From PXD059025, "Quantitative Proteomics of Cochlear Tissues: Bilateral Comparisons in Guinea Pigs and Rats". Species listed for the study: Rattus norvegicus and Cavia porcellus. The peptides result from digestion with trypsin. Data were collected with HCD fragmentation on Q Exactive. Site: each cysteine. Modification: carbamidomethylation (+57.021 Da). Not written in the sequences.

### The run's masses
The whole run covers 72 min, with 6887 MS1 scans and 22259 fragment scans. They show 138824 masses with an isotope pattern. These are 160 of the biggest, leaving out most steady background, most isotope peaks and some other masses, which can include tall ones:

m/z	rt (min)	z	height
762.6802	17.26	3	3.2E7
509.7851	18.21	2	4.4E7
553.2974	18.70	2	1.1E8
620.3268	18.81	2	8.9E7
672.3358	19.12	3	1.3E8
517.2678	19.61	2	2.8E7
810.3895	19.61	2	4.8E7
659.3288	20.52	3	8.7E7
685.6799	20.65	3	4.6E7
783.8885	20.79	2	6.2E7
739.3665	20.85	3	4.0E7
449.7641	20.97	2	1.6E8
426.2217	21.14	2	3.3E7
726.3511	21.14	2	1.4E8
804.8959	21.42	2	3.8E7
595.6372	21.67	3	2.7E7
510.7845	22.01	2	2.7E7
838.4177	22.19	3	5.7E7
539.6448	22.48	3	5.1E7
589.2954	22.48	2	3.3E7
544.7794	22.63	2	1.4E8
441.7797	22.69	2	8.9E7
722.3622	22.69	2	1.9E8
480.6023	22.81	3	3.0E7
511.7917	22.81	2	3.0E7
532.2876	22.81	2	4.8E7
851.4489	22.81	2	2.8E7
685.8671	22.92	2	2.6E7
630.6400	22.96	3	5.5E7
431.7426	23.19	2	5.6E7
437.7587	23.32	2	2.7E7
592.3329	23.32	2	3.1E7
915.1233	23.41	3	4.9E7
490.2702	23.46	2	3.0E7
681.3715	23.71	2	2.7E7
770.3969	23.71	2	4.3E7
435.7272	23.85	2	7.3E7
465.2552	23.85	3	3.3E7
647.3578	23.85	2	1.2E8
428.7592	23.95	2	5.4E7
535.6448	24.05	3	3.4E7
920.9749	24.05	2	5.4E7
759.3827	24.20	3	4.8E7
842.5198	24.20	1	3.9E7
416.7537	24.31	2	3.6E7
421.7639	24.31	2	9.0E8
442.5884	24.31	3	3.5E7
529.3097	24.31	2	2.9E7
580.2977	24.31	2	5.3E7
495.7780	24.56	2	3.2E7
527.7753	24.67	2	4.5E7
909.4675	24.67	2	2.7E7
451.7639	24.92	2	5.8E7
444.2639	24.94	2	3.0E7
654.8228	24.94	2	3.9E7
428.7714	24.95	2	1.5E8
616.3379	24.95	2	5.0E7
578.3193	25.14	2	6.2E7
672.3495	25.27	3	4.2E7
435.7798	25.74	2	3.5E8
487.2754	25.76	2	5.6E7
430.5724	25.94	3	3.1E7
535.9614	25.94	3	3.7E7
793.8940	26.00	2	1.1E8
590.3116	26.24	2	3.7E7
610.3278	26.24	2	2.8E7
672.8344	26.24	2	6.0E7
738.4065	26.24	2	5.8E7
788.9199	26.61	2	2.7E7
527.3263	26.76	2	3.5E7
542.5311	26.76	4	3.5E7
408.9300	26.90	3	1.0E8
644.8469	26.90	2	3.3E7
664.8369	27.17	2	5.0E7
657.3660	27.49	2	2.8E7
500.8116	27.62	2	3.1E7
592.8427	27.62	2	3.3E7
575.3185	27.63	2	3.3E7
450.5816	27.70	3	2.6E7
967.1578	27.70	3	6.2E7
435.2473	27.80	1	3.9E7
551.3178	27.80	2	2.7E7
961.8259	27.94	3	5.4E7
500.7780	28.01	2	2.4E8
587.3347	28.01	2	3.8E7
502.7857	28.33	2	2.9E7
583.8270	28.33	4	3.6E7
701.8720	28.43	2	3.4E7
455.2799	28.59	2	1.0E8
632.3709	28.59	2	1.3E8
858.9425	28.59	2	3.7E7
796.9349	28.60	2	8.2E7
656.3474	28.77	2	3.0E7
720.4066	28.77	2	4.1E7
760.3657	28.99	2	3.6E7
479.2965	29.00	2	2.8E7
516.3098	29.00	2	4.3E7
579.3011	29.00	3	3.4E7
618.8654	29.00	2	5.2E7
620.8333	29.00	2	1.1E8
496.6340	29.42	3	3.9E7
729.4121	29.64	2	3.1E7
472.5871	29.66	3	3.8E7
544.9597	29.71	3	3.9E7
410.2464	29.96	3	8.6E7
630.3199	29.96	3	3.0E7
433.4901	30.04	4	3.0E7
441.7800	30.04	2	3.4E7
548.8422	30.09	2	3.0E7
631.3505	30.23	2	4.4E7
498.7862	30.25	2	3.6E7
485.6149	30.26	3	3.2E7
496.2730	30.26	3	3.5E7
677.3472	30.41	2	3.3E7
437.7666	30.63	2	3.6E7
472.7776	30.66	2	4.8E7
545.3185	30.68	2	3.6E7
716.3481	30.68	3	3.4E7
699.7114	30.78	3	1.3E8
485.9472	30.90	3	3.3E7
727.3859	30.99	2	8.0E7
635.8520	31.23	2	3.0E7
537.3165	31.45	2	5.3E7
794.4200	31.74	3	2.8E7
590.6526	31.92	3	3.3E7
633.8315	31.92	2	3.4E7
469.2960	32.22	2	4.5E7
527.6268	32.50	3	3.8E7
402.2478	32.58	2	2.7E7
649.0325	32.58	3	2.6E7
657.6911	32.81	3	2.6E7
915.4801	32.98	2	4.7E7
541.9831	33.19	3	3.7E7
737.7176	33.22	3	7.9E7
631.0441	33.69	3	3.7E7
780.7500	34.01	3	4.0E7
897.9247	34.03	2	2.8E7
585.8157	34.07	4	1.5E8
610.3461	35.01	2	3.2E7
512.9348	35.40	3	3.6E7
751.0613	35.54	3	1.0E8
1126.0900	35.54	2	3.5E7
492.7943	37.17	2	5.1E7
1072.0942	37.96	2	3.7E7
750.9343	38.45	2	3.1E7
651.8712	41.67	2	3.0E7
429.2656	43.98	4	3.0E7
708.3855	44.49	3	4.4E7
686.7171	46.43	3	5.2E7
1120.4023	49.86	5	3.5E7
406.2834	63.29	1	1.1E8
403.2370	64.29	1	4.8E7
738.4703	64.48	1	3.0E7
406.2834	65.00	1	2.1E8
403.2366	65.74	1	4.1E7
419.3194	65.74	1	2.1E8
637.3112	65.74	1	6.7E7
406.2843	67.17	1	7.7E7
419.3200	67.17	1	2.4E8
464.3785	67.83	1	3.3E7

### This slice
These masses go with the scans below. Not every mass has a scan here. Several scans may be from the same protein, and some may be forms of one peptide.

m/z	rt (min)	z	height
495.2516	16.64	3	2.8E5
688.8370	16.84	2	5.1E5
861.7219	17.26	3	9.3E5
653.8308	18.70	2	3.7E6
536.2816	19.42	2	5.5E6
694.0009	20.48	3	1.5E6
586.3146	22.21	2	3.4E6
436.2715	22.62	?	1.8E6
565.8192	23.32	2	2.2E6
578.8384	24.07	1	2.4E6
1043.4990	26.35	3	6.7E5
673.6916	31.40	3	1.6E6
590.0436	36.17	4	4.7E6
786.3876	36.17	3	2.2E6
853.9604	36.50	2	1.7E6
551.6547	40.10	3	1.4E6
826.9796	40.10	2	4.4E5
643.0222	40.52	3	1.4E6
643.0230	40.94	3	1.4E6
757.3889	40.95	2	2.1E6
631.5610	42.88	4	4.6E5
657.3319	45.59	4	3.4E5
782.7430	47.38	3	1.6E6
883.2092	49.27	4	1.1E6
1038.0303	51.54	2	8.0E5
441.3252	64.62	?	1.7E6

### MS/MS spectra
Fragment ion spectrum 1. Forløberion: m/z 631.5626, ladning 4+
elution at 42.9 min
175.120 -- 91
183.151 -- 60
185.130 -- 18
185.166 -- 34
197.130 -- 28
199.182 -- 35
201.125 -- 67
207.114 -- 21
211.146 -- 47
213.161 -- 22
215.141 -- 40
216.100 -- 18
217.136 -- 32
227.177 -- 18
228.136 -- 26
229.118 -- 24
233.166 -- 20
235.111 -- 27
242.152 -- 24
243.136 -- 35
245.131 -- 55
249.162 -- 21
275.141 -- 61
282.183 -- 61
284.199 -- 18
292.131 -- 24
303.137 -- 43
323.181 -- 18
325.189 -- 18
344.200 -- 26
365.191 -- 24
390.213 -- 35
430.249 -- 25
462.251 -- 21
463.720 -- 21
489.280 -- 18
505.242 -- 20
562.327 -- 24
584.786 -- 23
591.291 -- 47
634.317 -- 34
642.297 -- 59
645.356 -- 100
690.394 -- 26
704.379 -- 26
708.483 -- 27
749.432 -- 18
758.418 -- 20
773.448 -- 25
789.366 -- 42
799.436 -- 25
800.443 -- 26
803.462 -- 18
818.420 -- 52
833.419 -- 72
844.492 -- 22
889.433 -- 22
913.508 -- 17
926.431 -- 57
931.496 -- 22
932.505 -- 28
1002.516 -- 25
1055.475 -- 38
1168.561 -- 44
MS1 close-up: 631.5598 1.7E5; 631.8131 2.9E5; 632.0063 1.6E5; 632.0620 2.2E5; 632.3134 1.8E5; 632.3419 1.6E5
Interpretation: FQGPPGSFFGYAVLEHFHDNTR - 0.90
Protein: Integrin subunit alpha 9 (Itga9, D3ZN51)
Assigned peaks: 175.12 (y1), 642.30 (y5), 926.43 (y7), 1168.56 (y9), 789.37 (y6), 1055.48 (y8), 390.21 (y3), 634.32 (y10++), 292.13 (int. GSF), 584.79 (y9++), 463.72 (y7++), 505.24 (y4), 284.20 (int. AVL)
Probably co-isolated: NLHPLNELFPLAYIEDPKMNR (4+), giving 228.14 (b2), 462.25 (b4), 645.36 (y5), 818.42 (b7), 889.43 (y7), 1002.52 (y8)

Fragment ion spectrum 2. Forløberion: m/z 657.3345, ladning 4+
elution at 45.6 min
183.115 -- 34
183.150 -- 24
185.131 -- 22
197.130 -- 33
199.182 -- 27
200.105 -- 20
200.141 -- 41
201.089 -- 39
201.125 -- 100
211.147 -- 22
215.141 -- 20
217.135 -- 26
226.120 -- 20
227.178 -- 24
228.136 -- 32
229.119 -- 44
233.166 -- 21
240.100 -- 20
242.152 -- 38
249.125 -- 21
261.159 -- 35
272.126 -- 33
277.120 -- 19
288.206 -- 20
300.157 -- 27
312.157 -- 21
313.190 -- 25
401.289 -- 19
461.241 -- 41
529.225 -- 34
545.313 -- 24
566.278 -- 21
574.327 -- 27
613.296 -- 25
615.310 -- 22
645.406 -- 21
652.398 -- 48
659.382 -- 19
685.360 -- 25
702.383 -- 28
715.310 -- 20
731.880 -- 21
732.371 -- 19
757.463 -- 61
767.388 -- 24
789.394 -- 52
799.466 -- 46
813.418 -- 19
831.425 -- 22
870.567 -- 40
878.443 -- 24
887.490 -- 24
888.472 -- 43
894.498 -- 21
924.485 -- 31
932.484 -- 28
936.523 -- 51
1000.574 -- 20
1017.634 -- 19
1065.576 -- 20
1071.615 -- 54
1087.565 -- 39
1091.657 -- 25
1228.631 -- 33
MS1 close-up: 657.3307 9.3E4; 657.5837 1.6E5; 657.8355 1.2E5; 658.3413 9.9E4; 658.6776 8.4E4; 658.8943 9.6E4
Interpretation: VTEGPFFSEVAAYYEHFHQVIR - 0.90
Protein: Alpha-mannosidase (Man2a2, A0A0G2JWG1)
Assigned peaks: 201.13 (b2), 936.52 (y7), 652.40 (y5), 799.47 (y6), 242.15 (int. VAA), 183.12 (b2-H2O), 1228.63 (y9), 300.16 (int. EVA), 613.30 (b6-H2O), 767.39 (y12++), 312.16 (b3-H2O), 731.88 (y11++), 1065.58 (y8), 288.21 (y2)

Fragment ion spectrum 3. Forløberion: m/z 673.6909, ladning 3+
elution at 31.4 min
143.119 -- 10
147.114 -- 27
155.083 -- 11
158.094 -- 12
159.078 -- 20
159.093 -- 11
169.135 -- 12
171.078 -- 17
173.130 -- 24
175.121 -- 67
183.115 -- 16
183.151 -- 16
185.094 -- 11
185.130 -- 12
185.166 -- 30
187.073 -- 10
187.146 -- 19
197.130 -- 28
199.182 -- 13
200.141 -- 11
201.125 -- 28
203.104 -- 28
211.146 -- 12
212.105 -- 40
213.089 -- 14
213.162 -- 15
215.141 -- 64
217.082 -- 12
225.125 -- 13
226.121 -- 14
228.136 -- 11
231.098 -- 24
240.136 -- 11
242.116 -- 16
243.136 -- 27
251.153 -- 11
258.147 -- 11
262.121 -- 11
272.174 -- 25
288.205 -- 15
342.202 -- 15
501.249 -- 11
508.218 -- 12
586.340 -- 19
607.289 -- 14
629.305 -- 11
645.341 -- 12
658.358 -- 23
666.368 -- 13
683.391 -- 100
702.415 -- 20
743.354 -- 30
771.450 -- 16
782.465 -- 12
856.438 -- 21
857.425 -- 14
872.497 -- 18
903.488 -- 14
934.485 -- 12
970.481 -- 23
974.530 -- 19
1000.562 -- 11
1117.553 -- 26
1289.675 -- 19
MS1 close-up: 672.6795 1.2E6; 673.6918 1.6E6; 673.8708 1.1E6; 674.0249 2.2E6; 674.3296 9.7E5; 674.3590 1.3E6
Interpretation: EILPNYPESGHVPPLSGGR - 0.90
Protein: Nidogen-2 (Nid2, B5DFC9)
Assigned peaks: 683.39 (y7), 175.12 (y1), 215.14 (a2), 243.14 (b2), 1289.68 (y13), 586.34 (y6), 342.20 (y7++), 607.29 (int. PESGHV), 225.13 (b2-H2O), 666.37 (y7-NH3), 158.09 (y1-NH3), 782.47 (y8), 645.34 (y13++), 508.22 (int. PESGH), 240.14 (int. LSG-H2O), 258.15 (int. LSG)
Probably co-isolated: TEFNLNQYYR (2+), giving 231.10 (b2), 501.25 (y3), 743.35 (y5), 856.44 (y6), 970.48 (y7), 1117.55 (y8)

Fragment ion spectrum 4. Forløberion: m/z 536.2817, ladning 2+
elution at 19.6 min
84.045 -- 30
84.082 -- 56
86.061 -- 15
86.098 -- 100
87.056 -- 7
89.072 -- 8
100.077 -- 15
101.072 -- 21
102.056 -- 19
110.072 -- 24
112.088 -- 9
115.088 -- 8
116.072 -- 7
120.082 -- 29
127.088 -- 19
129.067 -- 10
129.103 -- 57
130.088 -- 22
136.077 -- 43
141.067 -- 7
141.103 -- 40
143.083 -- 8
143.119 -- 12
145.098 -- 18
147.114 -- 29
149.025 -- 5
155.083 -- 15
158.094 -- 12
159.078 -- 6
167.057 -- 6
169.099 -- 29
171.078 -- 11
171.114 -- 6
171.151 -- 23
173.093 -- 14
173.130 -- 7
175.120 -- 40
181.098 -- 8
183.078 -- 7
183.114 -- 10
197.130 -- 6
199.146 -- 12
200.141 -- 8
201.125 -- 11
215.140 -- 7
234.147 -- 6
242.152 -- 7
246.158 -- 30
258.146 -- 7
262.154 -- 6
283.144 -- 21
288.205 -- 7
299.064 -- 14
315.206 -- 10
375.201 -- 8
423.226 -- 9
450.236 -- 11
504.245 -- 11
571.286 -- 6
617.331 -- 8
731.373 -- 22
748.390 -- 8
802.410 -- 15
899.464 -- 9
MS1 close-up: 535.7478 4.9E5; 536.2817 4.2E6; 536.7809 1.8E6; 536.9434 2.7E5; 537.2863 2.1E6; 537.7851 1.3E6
Interpretation: ATPANLEEAR - 0.99
Protein: Inter-alpha-trypsin inhibitor heavy chain H3 (Itih3, Q63416)
Assigned peaks: 86.10 (L/I immonium), 175.12 (y1), 246.16 (y2), 84.05 (E-H2O immonium), 731.37 (y6), 283.14 (int. PAN), 102.06 (E immonium), 145.10 (a2), 802.41 (y7), 155.08 (b2-H2O), 173.09 (b2), 158.09 (y1-NH3), 504.25 (y4), 450.24 (y8++), 112.09 (R-NH3 immonium), 899.46 (y8), 375.20 (y3), 617.33 (y5), 87.06 (N immonium), 242.15 (a3)

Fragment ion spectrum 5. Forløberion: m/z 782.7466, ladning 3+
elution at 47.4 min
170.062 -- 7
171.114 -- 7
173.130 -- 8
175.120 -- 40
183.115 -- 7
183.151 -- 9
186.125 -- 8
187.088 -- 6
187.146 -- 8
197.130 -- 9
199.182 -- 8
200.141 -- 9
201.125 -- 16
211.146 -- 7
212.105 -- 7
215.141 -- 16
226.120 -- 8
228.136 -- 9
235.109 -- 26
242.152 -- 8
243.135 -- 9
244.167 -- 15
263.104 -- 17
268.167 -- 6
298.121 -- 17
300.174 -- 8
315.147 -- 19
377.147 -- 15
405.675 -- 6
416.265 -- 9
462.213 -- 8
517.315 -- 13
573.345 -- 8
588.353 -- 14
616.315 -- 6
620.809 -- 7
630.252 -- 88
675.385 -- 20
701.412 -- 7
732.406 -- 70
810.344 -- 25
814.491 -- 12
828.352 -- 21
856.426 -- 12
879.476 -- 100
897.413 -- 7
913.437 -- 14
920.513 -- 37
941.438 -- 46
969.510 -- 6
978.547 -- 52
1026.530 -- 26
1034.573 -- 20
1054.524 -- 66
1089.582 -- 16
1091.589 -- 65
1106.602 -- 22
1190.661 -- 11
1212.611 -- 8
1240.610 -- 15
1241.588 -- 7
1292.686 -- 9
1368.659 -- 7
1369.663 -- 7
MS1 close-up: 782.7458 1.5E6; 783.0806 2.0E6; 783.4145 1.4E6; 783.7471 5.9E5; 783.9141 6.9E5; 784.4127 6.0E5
Interpretation: NRDEDPTLLWQVFGSATGLAR - 0.99
Protein: Calcium voltage-gated channel auxiliary subunit alpha2delta 1 (Cacna2d1, A0A0G2K8L7)
Assigned peaks: 879.48 (y9), 630.25 (b5), 732.41 (y8), 1054.52 (b9), 978.55 (y10), 941.44 (b8), 175.12 (y1), 1026.53 (a9), 810.34 (b7-H2O), 1106.60 (y11), 828.35 (b7), 675.39 (y7), 315.15 (int. WQ), 1089.58 (y11-NH3), 215.14 (int. TL), 1240.61 (b10), 588.35 (y6), 517.32 (y5), 416.27 (y4), 197.13 (int. TL-H2O), 200.14 (int. QV-CO), 1292.69 (y12), 228.14 (int. QV), 462.21 (b8-H2O++), 300.17 (int. LW), 242.15 (int. GLA), 187.15 (int. TL-CO), 1212.61 (a10), 1369.66 (b11 isotope), 1368.66 (b11), 171.11 (int. GL), 620.81 (b10++), 405.68 (b7-H2O++)

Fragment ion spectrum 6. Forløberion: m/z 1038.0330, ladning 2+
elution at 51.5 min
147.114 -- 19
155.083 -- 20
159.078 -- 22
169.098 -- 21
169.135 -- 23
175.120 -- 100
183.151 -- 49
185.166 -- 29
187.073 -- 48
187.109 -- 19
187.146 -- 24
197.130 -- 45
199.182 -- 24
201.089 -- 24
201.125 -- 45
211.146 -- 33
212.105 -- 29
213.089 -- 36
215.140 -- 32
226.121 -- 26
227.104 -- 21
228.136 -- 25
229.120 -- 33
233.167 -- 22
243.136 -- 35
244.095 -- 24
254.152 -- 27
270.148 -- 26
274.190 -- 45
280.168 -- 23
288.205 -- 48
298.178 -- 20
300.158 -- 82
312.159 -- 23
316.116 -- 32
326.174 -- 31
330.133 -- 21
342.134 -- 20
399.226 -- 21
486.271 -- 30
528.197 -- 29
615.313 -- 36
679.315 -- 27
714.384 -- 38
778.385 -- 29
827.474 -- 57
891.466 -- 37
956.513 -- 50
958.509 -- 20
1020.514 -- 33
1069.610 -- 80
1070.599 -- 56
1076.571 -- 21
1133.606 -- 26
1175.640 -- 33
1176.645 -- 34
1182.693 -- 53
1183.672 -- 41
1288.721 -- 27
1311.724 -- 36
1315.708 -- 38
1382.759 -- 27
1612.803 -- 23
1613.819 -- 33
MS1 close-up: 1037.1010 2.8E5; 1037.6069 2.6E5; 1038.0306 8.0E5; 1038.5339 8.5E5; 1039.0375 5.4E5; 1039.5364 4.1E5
Interpretation: no reliable match

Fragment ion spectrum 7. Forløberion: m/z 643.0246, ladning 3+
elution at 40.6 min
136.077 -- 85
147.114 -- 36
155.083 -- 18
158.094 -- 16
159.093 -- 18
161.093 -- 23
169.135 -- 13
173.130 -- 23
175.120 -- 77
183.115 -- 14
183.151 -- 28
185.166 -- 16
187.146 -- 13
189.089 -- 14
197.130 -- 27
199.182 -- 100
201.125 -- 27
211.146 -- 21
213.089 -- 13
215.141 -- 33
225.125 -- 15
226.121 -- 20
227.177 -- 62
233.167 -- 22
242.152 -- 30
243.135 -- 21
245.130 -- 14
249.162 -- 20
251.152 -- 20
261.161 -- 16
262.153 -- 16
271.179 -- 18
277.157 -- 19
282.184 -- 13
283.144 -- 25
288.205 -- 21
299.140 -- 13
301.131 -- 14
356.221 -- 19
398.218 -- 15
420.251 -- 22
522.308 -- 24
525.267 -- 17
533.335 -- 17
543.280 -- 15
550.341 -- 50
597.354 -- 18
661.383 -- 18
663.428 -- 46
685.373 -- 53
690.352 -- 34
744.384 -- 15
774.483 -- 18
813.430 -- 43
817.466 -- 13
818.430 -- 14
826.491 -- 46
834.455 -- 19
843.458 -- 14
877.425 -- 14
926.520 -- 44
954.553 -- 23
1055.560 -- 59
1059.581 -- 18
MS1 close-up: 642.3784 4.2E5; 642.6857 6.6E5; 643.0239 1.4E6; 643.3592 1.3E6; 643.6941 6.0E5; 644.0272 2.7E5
Interpretation: TSQFLHYYLIQLSSVK - 0.90
Protein: Retinoic acid receptor responder (Tazarotene induced) 1 (Rarres1, Q58NB7)
Assigned peaks: 136.08 (Y immonium), 147.11 (y1), 161.09 (a2), 420.25 (y4), 661.38 (y6), 774.48 (y7), 533.34 (y5), 189.09 (b2), 877.43 (b7), 299.14 (b3-H2O)
Probably co-isolated: ADDKLFPGQQYLYVLR (3+), giving 175.12 (y1), 288.21 (y2), 543.28 (b5), 550.34 (y4), 663.43 (y5), 690.35 (b6), 826.49 (y6), 954.55 (y7)

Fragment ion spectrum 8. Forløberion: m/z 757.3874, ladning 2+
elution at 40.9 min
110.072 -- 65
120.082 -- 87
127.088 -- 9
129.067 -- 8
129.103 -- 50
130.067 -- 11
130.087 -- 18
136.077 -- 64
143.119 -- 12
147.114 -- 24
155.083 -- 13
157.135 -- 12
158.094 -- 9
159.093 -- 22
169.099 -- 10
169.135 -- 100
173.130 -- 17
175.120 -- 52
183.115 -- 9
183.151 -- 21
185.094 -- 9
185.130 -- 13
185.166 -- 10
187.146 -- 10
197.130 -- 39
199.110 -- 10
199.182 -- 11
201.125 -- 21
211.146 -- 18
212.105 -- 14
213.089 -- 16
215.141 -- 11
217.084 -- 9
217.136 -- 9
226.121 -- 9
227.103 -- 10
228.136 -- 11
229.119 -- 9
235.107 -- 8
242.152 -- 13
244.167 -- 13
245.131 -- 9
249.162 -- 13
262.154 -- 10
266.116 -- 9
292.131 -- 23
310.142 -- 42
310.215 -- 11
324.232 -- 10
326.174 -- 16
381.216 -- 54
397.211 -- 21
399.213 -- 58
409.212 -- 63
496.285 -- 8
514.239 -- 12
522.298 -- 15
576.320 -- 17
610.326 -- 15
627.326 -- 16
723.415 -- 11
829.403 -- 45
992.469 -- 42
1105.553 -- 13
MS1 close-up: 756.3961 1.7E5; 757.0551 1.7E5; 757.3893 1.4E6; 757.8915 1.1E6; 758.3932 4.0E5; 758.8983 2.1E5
Interpretation: (-17.03)-QTPVLYAMLDHSR - 0.99
Protein: Myelin protein P0 (Mpz, P06907)
Assigned peaks: 110.07 (H immonium), 136.08 (Y immonium), 409.21 (b4), 399.21 (y3), 381.22 (a4), 175.12 (y1), 829.40 (y7), 310.14 (b3), 992.47 (y8), 292.13 (b3-H2O), 627.33 (y5), 213.09 (b2), 522.30 (b5), 1105.55 (y9), 514.24 (y4), 310.22 (int. PVL), 262.15 (y2), 158.09 (y1-NH3), 185.09 (a2)

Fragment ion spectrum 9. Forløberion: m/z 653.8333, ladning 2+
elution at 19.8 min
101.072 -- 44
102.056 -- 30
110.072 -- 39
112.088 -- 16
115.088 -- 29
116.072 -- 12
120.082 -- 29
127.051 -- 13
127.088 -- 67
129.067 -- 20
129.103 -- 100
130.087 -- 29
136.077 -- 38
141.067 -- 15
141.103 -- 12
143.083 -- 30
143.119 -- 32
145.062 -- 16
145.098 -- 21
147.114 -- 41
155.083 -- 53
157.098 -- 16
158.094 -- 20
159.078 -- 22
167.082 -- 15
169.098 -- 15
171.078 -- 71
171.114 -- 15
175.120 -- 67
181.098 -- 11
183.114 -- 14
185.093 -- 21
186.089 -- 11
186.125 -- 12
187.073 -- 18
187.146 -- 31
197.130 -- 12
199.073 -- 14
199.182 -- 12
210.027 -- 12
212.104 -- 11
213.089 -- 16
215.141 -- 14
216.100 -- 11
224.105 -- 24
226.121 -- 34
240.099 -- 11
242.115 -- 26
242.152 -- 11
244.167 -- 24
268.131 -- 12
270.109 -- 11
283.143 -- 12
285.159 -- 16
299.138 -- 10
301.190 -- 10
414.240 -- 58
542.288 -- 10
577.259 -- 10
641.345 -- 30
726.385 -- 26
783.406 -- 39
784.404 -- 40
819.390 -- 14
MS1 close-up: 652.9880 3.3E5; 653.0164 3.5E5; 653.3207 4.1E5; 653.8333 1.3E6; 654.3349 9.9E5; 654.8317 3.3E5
Interpretation: no reliable match

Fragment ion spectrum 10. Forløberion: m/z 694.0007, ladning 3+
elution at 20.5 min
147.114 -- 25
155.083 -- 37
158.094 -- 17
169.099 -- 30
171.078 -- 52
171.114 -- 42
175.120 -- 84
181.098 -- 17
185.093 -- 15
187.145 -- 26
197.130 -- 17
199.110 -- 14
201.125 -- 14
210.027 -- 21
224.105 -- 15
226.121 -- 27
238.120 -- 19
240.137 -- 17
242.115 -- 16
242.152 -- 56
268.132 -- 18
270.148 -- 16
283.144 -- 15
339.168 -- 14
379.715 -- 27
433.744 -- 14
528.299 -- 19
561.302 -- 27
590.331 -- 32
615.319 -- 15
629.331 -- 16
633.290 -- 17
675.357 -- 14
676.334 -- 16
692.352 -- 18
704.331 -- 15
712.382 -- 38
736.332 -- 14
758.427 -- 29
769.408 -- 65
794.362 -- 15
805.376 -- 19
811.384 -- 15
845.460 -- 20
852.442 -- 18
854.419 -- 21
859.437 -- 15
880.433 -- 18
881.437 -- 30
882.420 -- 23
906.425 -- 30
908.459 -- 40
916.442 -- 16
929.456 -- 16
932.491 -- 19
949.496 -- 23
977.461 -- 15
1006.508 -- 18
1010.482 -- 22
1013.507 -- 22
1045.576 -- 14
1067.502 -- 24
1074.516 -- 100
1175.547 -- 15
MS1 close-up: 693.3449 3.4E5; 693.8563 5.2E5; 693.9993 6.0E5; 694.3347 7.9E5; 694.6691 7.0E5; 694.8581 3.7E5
Interpretation: QEDIKTSNPFHHDQLDR - 0.45 / LSDPCSSRWDERSLSQR with an M+1 precursor - 0.05
Protein: cyclin-dependent kinase (Cdk19, D3ZDM6), if the peptide is right
Assigned peaks under the best match: 175.12 (y1), 1067.50 (y8), 1013.51 (b9), 854.42 (y14++), 158.09 (y1-NH3), 916.44 (b8)

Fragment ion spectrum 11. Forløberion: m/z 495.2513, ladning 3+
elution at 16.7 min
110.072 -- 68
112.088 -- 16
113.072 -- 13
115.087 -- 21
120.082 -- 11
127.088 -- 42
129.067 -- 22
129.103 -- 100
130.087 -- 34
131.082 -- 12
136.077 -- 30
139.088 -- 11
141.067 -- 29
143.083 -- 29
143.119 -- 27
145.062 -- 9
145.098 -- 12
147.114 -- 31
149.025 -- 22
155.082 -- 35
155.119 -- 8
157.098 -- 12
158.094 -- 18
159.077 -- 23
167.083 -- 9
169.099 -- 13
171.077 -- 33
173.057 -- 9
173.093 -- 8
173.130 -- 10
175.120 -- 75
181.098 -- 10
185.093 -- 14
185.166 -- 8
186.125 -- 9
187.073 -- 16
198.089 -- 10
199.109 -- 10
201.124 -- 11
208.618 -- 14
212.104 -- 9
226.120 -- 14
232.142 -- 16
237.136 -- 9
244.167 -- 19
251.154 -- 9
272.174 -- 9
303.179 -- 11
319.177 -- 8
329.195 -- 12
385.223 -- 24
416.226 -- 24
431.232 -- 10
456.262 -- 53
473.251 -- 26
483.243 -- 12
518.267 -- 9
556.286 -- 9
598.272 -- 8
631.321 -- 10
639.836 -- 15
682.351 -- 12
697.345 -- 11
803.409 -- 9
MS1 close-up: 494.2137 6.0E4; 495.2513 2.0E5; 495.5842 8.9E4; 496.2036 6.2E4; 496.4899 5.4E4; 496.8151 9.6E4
Interpretation: RLDAPEGGGGTGPSGR - 0.99
Protein: Protocadherin 7 (Pcdh7, A0A8I6AB03)
Assigned peaks: 175.12 (y1), 456.26 (b4), 127.09 (b2-NH3++), 473.25 (y5), 416.23 (y4), 385.22 (b3), 158.09 (y1-NH3), 112.09 (R-NH3 immonium), 232.14 (y2), 208.62 (y4++), 682.35 (b6), 631.32 (y7), 556.29 (y6-H2O), 319.18 (y3)

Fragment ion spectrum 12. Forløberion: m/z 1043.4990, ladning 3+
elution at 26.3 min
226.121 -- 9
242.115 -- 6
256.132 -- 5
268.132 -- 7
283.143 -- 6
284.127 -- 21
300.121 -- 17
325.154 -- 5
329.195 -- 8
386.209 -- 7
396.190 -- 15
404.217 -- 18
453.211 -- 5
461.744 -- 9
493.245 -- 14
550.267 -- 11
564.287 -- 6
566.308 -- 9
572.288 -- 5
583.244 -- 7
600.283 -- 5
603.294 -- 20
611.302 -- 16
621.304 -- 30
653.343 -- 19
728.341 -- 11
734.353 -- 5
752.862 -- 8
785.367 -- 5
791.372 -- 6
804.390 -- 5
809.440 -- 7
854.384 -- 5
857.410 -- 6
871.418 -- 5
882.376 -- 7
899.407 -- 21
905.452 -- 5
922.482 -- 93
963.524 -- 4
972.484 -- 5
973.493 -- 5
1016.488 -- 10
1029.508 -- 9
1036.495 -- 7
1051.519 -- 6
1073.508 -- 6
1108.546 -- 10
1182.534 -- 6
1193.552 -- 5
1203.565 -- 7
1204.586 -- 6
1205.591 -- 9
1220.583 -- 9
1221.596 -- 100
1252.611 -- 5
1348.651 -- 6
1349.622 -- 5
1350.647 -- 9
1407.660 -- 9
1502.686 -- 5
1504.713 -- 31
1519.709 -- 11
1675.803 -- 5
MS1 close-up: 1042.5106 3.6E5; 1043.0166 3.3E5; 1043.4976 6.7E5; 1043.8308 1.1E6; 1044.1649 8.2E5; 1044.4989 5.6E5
Interpretation: unknown

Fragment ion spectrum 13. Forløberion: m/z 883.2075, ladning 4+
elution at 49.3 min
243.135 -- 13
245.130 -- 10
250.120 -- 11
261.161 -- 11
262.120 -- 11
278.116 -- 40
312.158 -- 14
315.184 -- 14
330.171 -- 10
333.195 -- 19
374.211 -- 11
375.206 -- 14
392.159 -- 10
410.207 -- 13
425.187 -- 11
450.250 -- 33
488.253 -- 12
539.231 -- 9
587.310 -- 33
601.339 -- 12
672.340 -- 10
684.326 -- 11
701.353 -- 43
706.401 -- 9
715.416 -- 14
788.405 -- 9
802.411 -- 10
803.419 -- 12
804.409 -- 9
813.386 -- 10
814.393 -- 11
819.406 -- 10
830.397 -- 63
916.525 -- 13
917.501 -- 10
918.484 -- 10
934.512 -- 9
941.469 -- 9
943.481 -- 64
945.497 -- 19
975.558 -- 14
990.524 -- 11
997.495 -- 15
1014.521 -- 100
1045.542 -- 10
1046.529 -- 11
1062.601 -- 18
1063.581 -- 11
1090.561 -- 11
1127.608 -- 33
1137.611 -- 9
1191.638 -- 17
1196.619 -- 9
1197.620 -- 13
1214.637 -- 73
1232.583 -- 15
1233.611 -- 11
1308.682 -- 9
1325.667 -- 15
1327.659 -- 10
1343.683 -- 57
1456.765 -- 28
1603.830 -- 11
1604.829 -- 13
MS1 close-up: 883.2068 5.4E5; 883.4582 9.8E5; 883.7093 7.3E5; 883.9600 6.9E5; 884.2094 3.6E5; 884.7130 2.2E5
Interpretation: GKFPLYNLGFGNNLNYNFLESLALENHGFAR - 0.99
Protein: Inter-alpha-trypsin inhibitor heavy chain H3 (Itih3, Q63416)
Assigned peaks: 1014.52 (y9), 1214.64 (y11), 943.48 (y8), 830.40 (y7), 1343.68 (y12), 701.35 (y6), 278.12 (int. YN), 1127.61 (y10), 587.31 (y5), 450.25 (y4), 1456.77 (y13), 333.20 (b3), 1325.67 (y12-H2O), 997.50 (y9-NH3), 375.21 (int. NFL), 315.18 (b3-H2O), 312.16 (int. LES-H2O), 1604.83 (y14 isotope), 243.14 (int. LE), 1197.62 (y11-NH3), 601.34 (int. PLYNL), 488.25 (int. PLYN), 803.42 (b7-NH3), 262.12 (int. NF), 1603.83 (y14), 1046.53 (b28+++), 250.12 (int. YN-CO), 684.33 (y6-NH3), 425.19 (int. YNF), 261.16 (int. FL), 374.21 (int. PLY), 392.16 (int. NYN), 802.41 (y14++), 330.17 (int. LES), 1045.54 (y18-H2O++), 245.13 (int. FP), 672.34 (y12++), 1308.68 (b12), 1196.62 (y11-H2O), 706.40 (b6), 1137.61 (b10), 539.23 (int. NYNF)
Probably co-isolated: KTEPATGFIDGDLIESFLDISRPK (3+), giving 715.42 (y6), 1062.60 (y9), 1191.64 (y10), 1232.58 (b12)

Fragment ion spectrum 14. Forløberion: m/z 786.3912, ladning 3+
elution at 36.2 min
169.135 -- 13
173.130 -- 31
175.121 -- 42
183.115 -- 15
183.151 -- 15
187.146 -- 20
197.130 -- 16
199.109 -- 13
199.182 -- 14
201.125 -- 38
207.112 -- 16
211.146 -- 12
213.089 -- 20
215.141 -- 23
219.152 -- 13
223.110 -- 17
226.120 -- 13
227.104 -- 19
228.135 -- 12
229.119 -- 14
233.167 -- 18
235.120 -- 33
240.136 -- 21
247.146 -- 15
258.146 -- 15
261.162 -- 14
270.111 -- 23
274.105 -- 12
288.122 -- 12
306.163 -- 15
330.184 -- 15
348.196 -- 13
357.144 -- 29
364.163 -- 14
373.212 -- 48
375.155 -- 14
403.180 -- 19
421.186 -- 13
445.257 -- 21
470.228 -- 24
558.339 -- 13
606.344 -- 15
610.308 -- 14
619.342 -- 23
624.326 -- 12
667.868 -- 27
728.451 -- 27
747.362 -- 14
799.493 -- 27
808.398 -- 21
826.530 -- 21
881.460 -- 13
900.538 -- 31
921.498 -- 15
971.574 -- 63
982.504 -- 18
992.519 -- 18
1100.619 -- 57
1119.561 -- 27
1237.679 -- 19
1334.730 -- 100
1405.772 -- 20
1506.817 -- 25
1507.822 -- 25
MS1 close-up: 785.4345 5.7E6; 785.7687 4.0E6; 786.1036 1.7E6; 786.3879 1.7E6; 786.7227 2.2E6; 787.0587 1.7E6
Interpretation: FSWFIDDVEVHTAQTHAPEK - 0.90
Protein: Ig gamma-2A chain C region (Igg-2a, P20760)
Assigned peaks: 373.21 (y3), 1119.56 (y10), 403.18 (b3-H2O), 982.50 (y9), 207.11 (a2), 258.15 (y2-H2O), 881.46 (y8), 421.19 (b3)
Probably co-isolated: ISGETIFVTAPHEATAGIIGVNR (3+), giving 175.12 (y1), 201.13 (b2), 445.26 (y4), 558.34 (y5), 728.45 (y7), 900.54 (y9), 971.57 (y10), 1100.62 (y11), 1237.68 (y12), 1334.73 (y13), 1405.77 (y14), 1506.82 (y15)

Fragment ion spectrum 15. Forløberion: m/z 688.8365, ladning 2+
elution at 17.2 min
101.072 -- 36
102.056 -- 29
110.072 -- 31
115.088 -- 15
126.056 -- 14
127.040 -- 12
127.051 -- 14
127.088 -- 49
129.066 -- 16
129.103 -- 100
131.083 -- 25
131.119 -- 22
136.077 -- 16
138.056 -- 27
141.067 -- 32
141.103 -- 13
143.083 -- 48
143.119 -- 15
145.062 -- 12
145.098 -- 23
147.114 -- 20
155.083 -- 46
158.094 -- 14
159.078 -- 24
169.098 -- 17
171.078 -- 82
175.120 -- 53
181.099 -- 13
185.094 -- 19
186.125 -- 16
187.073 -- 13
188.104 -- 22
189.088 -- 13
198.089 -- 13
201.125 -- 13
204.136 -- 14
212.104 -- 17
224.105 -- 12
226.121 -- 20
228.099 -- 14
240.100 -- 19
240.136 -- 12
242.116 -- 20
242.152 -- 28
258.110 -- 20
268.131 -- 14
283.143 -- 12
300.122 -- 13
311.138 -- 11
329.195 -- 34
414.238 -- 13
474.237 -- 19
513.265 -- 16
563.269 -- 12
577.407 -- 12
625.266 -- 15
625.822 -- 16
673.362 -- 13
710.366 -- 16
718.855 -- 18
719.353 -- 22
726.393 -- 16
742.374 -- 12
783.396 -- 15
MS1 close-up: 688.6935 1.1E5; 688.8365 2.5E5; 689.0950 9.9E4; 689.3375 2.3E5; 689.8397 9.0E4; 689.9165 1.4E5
Interpretation: IQEEGTGVEETGK - 0.90
Protein: Alpha-2-macroglobulin (A2m, P06238)
Assigned peaks: 129.10 (y1-H2O), 101.07 (Q immonium), 102.06 (E immonium), 242.15 (b2), 719.35 (y7), 147.11 (y1), 186.13 (y2-H2O), 204.14 (y2), 563.27 (y5)

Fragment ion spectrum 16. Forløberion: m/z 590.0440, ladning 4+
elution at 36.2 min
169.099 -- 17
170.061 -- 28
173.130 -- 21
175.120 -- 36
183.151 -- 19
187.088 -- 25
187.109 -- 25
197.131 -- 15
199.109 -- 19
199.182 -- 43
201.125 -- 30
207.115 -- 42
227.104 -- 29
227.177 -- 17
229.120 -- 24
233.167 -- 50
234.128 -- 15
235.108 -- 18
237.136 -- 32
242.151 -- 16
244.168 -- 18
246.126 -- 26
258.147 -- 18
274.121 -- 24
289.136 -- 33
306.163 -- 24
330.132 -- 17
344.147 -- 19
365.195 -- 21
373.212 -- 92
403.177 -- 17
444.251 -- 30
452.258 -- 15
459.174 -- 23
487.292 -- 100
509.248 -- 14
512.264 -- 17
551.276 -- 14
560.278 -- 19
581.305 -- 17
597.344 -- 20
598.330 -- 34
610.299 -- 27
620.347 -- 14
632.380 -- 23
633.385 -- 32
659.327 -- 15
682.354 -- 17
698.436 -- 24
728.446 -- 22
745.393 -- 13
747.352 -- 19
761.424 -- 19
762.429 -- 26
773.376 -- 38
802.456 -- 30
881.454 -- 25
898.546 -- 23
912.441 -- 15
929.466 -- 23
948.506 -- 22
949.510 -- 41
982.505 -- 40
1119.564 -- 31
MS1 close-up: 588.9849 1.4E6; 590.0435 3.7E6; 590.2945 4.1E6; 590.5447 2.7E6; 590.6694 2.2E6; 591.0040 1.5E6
Same neutral mass as scan 14, at another charge and at about the same time. The peaks in common include scan 14's y3, y8, y9 and y10.
Interpretation: FSWFIDDVEVHTAQTHAPEK - 0.90
Protein: Ig gamma-2A chain C region (Igg-2a, P20760)
Assigned peaks: 373.21 (y3), 207.12 (a2), 982.51 (y9), 1119.56 (y10), 444.25 (y4), 187.11 (y3++), 881.45 (y8), 459.17 (int. DDVE), 560.28 (y10++), 344.15 (int. IDD), 258.15 (y2-H2O), 235.11 (b2), 682.35 (y6), 330.13 (int. DDV), 403.18 (b3-H2O), 581.31 (y5), 551.28 (y10-H2O++)
Probably co-isolated: VHQFFNVGLIQPGSVK (3+), giving 237.14 (b2), 365.20 (b3), 487.29 (y5), 512.26 (b4), 773.38 (b6), 898.55 (y9), 929.47 (b8)

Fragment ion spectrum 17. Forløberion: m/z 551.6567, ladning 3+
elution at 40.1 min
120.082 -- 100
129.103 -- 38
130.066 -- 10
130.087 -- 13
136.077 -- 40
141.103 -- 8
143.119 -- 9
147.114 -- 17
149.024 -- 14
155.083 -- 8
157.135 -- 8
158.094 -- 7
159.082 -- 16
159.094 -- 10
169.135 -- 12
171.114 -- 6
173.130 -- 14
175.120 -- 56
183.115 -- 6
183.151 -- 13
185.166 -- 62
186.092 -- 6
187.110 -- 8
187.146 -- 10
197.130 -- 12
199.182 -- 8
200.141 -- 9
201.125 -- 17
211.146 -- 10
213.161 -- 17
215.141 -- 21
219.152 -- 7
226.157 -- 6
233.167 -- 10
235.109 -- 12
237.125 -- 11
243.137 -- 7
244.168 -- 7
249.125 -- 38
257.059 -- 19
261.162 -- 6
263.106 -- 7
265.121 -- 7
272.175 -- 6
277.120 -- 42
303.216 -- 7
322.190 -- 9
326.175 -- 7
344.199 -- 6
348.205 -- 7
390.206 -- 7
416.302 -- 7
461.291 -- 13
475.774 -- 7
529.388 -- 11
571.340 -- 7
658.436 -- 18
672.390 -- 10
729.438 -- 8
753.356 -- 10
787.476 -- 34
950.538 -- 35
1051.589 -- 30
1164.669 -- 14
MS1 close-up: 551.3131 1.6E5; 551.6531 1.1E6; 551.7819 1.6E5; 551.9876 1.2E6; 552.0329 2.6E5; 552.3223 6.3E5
Interpretation: VIFELTYEELLKR - 0.99
Protein: Inter-alpha-trypsin inhibitor heavy chain H3 (Itih3, Q63416)
Assigned peaks: 120.08 (F immonium), 185.17 (a2), 175.12 (y1), 277.12 (int. FE), 136.08 (Y immonium), 249.13 (int. FE-CO), 950.54 (y7), 787.48 (y6), 1051.59 (y8), 215.14 (int. LT), 658.44 (y5), 213.16 (b2), 1164.67 (y9), 197.13 (int. LT-H2O), 529.39 (y4), 237.13 (int. TY-CO), 233.17 (int. IF-CO), 187.15 (int. LT-CO), 200.14 (y3-NH3++), 158.09 (y1-NH3), 303.22 (y2), 390.21 (int. IFE), 265.12 (int. TY), 243.14 (int. EL), 475.77 (y7++), 416.30 (y3), 261.16 (int. IF)

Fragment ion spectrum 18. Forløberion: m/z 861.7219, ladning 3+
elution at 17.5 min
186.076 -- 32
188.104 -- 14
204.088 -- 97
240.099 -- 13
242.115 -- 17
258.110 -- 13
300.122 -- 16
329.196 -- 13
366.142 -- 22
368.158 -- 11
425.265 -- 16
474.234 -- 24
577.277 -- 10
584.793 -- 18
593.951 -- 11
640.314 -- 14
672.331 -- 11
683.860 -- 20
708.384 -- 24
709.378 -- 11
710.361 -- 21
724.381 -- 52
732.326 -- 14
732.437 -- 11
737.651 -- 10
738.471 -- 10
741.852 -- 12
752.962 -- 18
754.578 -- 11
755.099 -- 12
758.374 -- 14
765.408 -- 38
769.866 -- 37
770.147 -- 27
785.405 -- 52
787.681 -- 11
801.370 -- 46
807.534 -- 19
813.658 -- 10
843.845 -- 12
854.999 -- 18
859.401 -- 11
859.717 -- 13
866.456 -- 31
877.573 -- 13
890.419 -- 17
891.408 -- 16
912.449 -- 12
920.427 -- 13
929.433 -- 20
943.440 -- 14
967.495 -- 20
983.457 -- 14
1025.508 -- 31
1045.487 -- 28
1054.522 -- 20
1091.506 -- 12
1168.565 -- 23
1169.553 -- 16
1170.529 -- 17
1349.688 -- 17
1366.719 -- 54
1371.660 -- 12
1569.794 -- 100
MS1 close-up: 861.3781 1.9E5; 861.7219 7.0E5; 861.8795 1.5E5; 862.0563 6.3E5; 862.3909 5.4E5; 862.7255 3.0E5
Interpretation: VVNSTTGPGEHLR plus an N-glycan near 1216 Da; its composition is open - 0.90
Protein: Thrombospondin-1 (Thbs1, A0A0G2JV24)
Assigned peaks: 1569.79 (Y1), 204.09 (ox HexNAc), 1366.72 (Y0), 785.41 (Y1++), 765.41 (y7), 186.08 (ox HexNAc-H2O), 866.46 (y8), 708.38 (y6), 1168.57 (y11), 366.14 (ox HexHexNAc), 967.50 (y9), 1054.52 (y10), 683.86 (Y0++), 584.79 (y11++), 425.27 (y3)

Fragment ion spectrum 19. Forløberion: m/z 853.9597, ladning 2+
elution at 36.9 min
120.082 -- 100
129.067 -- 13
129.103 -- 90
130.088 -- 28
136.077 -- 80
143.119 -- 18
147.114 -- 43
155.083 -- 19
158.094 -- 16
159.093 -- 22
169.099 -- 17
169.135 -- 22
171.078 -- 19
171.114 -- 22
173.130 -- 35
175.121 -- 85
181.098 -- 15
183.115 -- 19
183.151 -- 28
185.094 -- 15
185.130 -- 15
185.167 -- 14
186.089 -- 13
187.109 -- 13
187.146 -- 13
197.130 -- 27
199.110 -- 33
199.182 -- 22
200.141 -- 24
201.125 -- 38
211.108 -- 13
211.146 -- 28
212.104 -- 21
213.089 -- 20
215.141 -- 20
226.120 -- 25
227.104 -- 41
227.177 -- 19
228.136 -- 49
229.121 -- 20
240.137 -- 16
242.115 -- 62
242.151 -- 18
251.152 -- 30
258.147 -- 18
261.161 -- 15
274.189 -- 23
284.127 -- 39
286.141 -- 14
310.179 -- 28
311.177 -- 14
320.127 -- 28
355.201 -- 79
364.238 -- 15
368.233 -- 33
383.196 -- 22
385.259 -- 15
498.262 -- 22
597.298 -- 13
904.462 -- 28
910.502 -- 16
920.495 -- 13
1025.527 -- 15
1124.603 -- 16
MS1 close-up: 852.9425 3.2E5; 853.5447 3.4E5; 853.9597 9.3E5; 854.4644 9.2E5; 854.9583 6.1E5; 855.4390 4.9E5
Interpretation: SLPEGVVDGIEIYSTK - 0.90
Protein: Inter-alpha-trypsin inhibitor heavy chain H3 (Itih3, Q63416)
Assigned peaks: 129.10 (y1-H2O), 136.08 (Y immonium), 147.11 (y1), 201.13 (b2), 173.13 (a2), 130.09 (y1-NH3), 498.26 (y4), 183.12 (b2-H2O), 1124.60 (y10), 910.50 (y8), 1025.53 (y9)

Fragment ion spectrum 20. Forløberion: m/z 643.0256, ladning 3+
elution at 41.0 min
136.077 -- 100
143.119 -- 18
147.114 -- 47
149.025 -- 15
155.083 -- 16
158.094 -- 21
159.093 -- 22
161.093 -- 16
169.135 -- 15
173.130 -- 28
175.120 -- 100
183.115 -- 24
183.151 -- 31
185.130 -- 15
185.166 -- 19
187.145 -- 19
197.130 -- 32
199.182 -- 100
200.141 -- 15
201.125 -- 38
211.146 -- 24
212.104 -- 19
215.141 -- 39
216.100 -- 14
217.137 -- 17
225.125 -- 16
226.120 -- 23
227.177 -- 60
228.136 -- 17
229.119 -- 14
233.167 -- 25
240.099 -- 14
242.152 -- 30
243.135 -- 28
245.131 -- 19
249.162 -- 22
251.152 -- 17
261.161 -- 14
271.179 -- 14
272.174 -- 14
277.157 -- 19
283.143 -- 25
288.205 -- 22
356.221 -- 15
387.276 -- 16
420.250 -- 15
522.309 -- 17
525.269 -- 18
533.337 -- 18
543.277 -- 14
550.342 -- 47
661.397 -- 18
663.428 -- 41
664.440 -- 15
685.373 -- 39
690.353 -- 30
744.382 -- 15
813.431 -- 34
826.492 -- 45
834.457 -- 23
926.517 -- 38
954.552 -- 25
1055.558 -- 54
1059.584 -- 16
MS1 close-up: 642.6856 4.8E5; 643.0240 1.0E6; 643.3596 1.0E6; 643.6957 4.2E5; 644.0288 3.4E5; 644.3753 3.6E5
Interpretation: ADDKLFPGQQYLYVLR with an M+1 precursor - 0.90
Protein: Ceruloplasmin (Cp, P13635)
Assigned peaks: 175.12 (y1), 136.08 (Y immonium), 550.34 (y4), 826.49 (y6), 663.43 (y5), 690.35 (b6), 954.55 (y7), 283.14 (int. PGQ), 288.21 (y2), 158.09 (y1-NH3), 525.27 (b5-H2O), 387.28 (y3), 543.28 (b5), 271.18 (y2-NH3)

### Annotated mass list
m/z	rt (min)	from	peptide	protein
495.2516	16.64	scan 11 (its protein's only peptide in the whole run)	RLDAPEGGGGTGPSGR	Pcdh7 (rests on one peptide)
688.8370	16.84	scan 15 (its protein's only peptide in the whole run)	IQEEGTGVEETGK	A2m (rests on one peptide)
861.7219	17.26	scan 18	VVNSTTGPGEHLR, glycosylated (about 1216 Da of glycan, composition uncertain)	Thbs1
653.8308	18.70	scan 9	unknown	-
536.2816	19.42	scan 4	ATPANLEEAR	Itih3
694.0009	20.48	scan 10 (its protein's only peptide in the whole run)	QEDIKTSNPFHHDQLDR (only a guess)	Cdk19, if the peptide is right (rests on one peptide)
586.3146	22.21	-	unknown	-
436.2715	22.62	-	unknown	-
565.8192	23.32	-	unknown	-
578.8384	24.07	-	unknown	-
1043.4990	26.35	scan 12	unknown	-
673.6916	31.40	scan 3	EILPNYPESGHVPPLSGGR	Nid2
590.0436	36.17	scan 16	FSWFIDDVEVHTAQTHAPEK	Igg-2a
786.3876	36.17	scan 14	FSWFIDDVEVHTAQTHAPEK	Igg-2a
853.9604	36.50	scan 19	SLPEGVVDGIEIYSTK	Itih3
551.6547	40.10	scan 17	VIFELTYEELLKR	Itih3
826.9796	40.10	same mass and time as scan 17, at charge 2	VIFELTYEELLKR	Itih3
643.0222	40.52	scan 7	TSQFLHYYLIQLSSVK	Rarres1
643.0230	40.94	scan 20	ADDKLFPGQQYLYVLR with an M+1 precursor	Cp
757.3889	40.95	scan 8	(-17.03)-QTPVLYAMLDHSR	Mpz
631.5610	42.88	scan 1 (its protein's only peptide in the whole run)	FQGPPGSFFGYAVLEHFHDNTR	Itga9 (rests on one peptide)
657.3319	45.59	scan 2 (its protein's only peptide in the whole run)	VTEGPFFSEVAAYYEHFHQVIR	Man2a2 (rests on one peptide)
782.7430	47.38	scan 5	NRDEDPTLLWQVFGSATGLAR	Cacna2d1
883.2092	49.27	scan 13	GKFPLYNLGFGNNLNYNFLESLALENHGFAR	Itih3
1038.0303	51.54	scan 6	unknown	-
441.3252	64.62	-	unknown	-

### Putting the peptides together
- Scans 4, 13, 17 and 19: 4 peptides of Inter-alpha-trypsin inhibitor heavy chain H3 (Itih3, Q63416). These scans cover residues 34-49, 150-162, 339-348 and 418-448 of its 887 residues.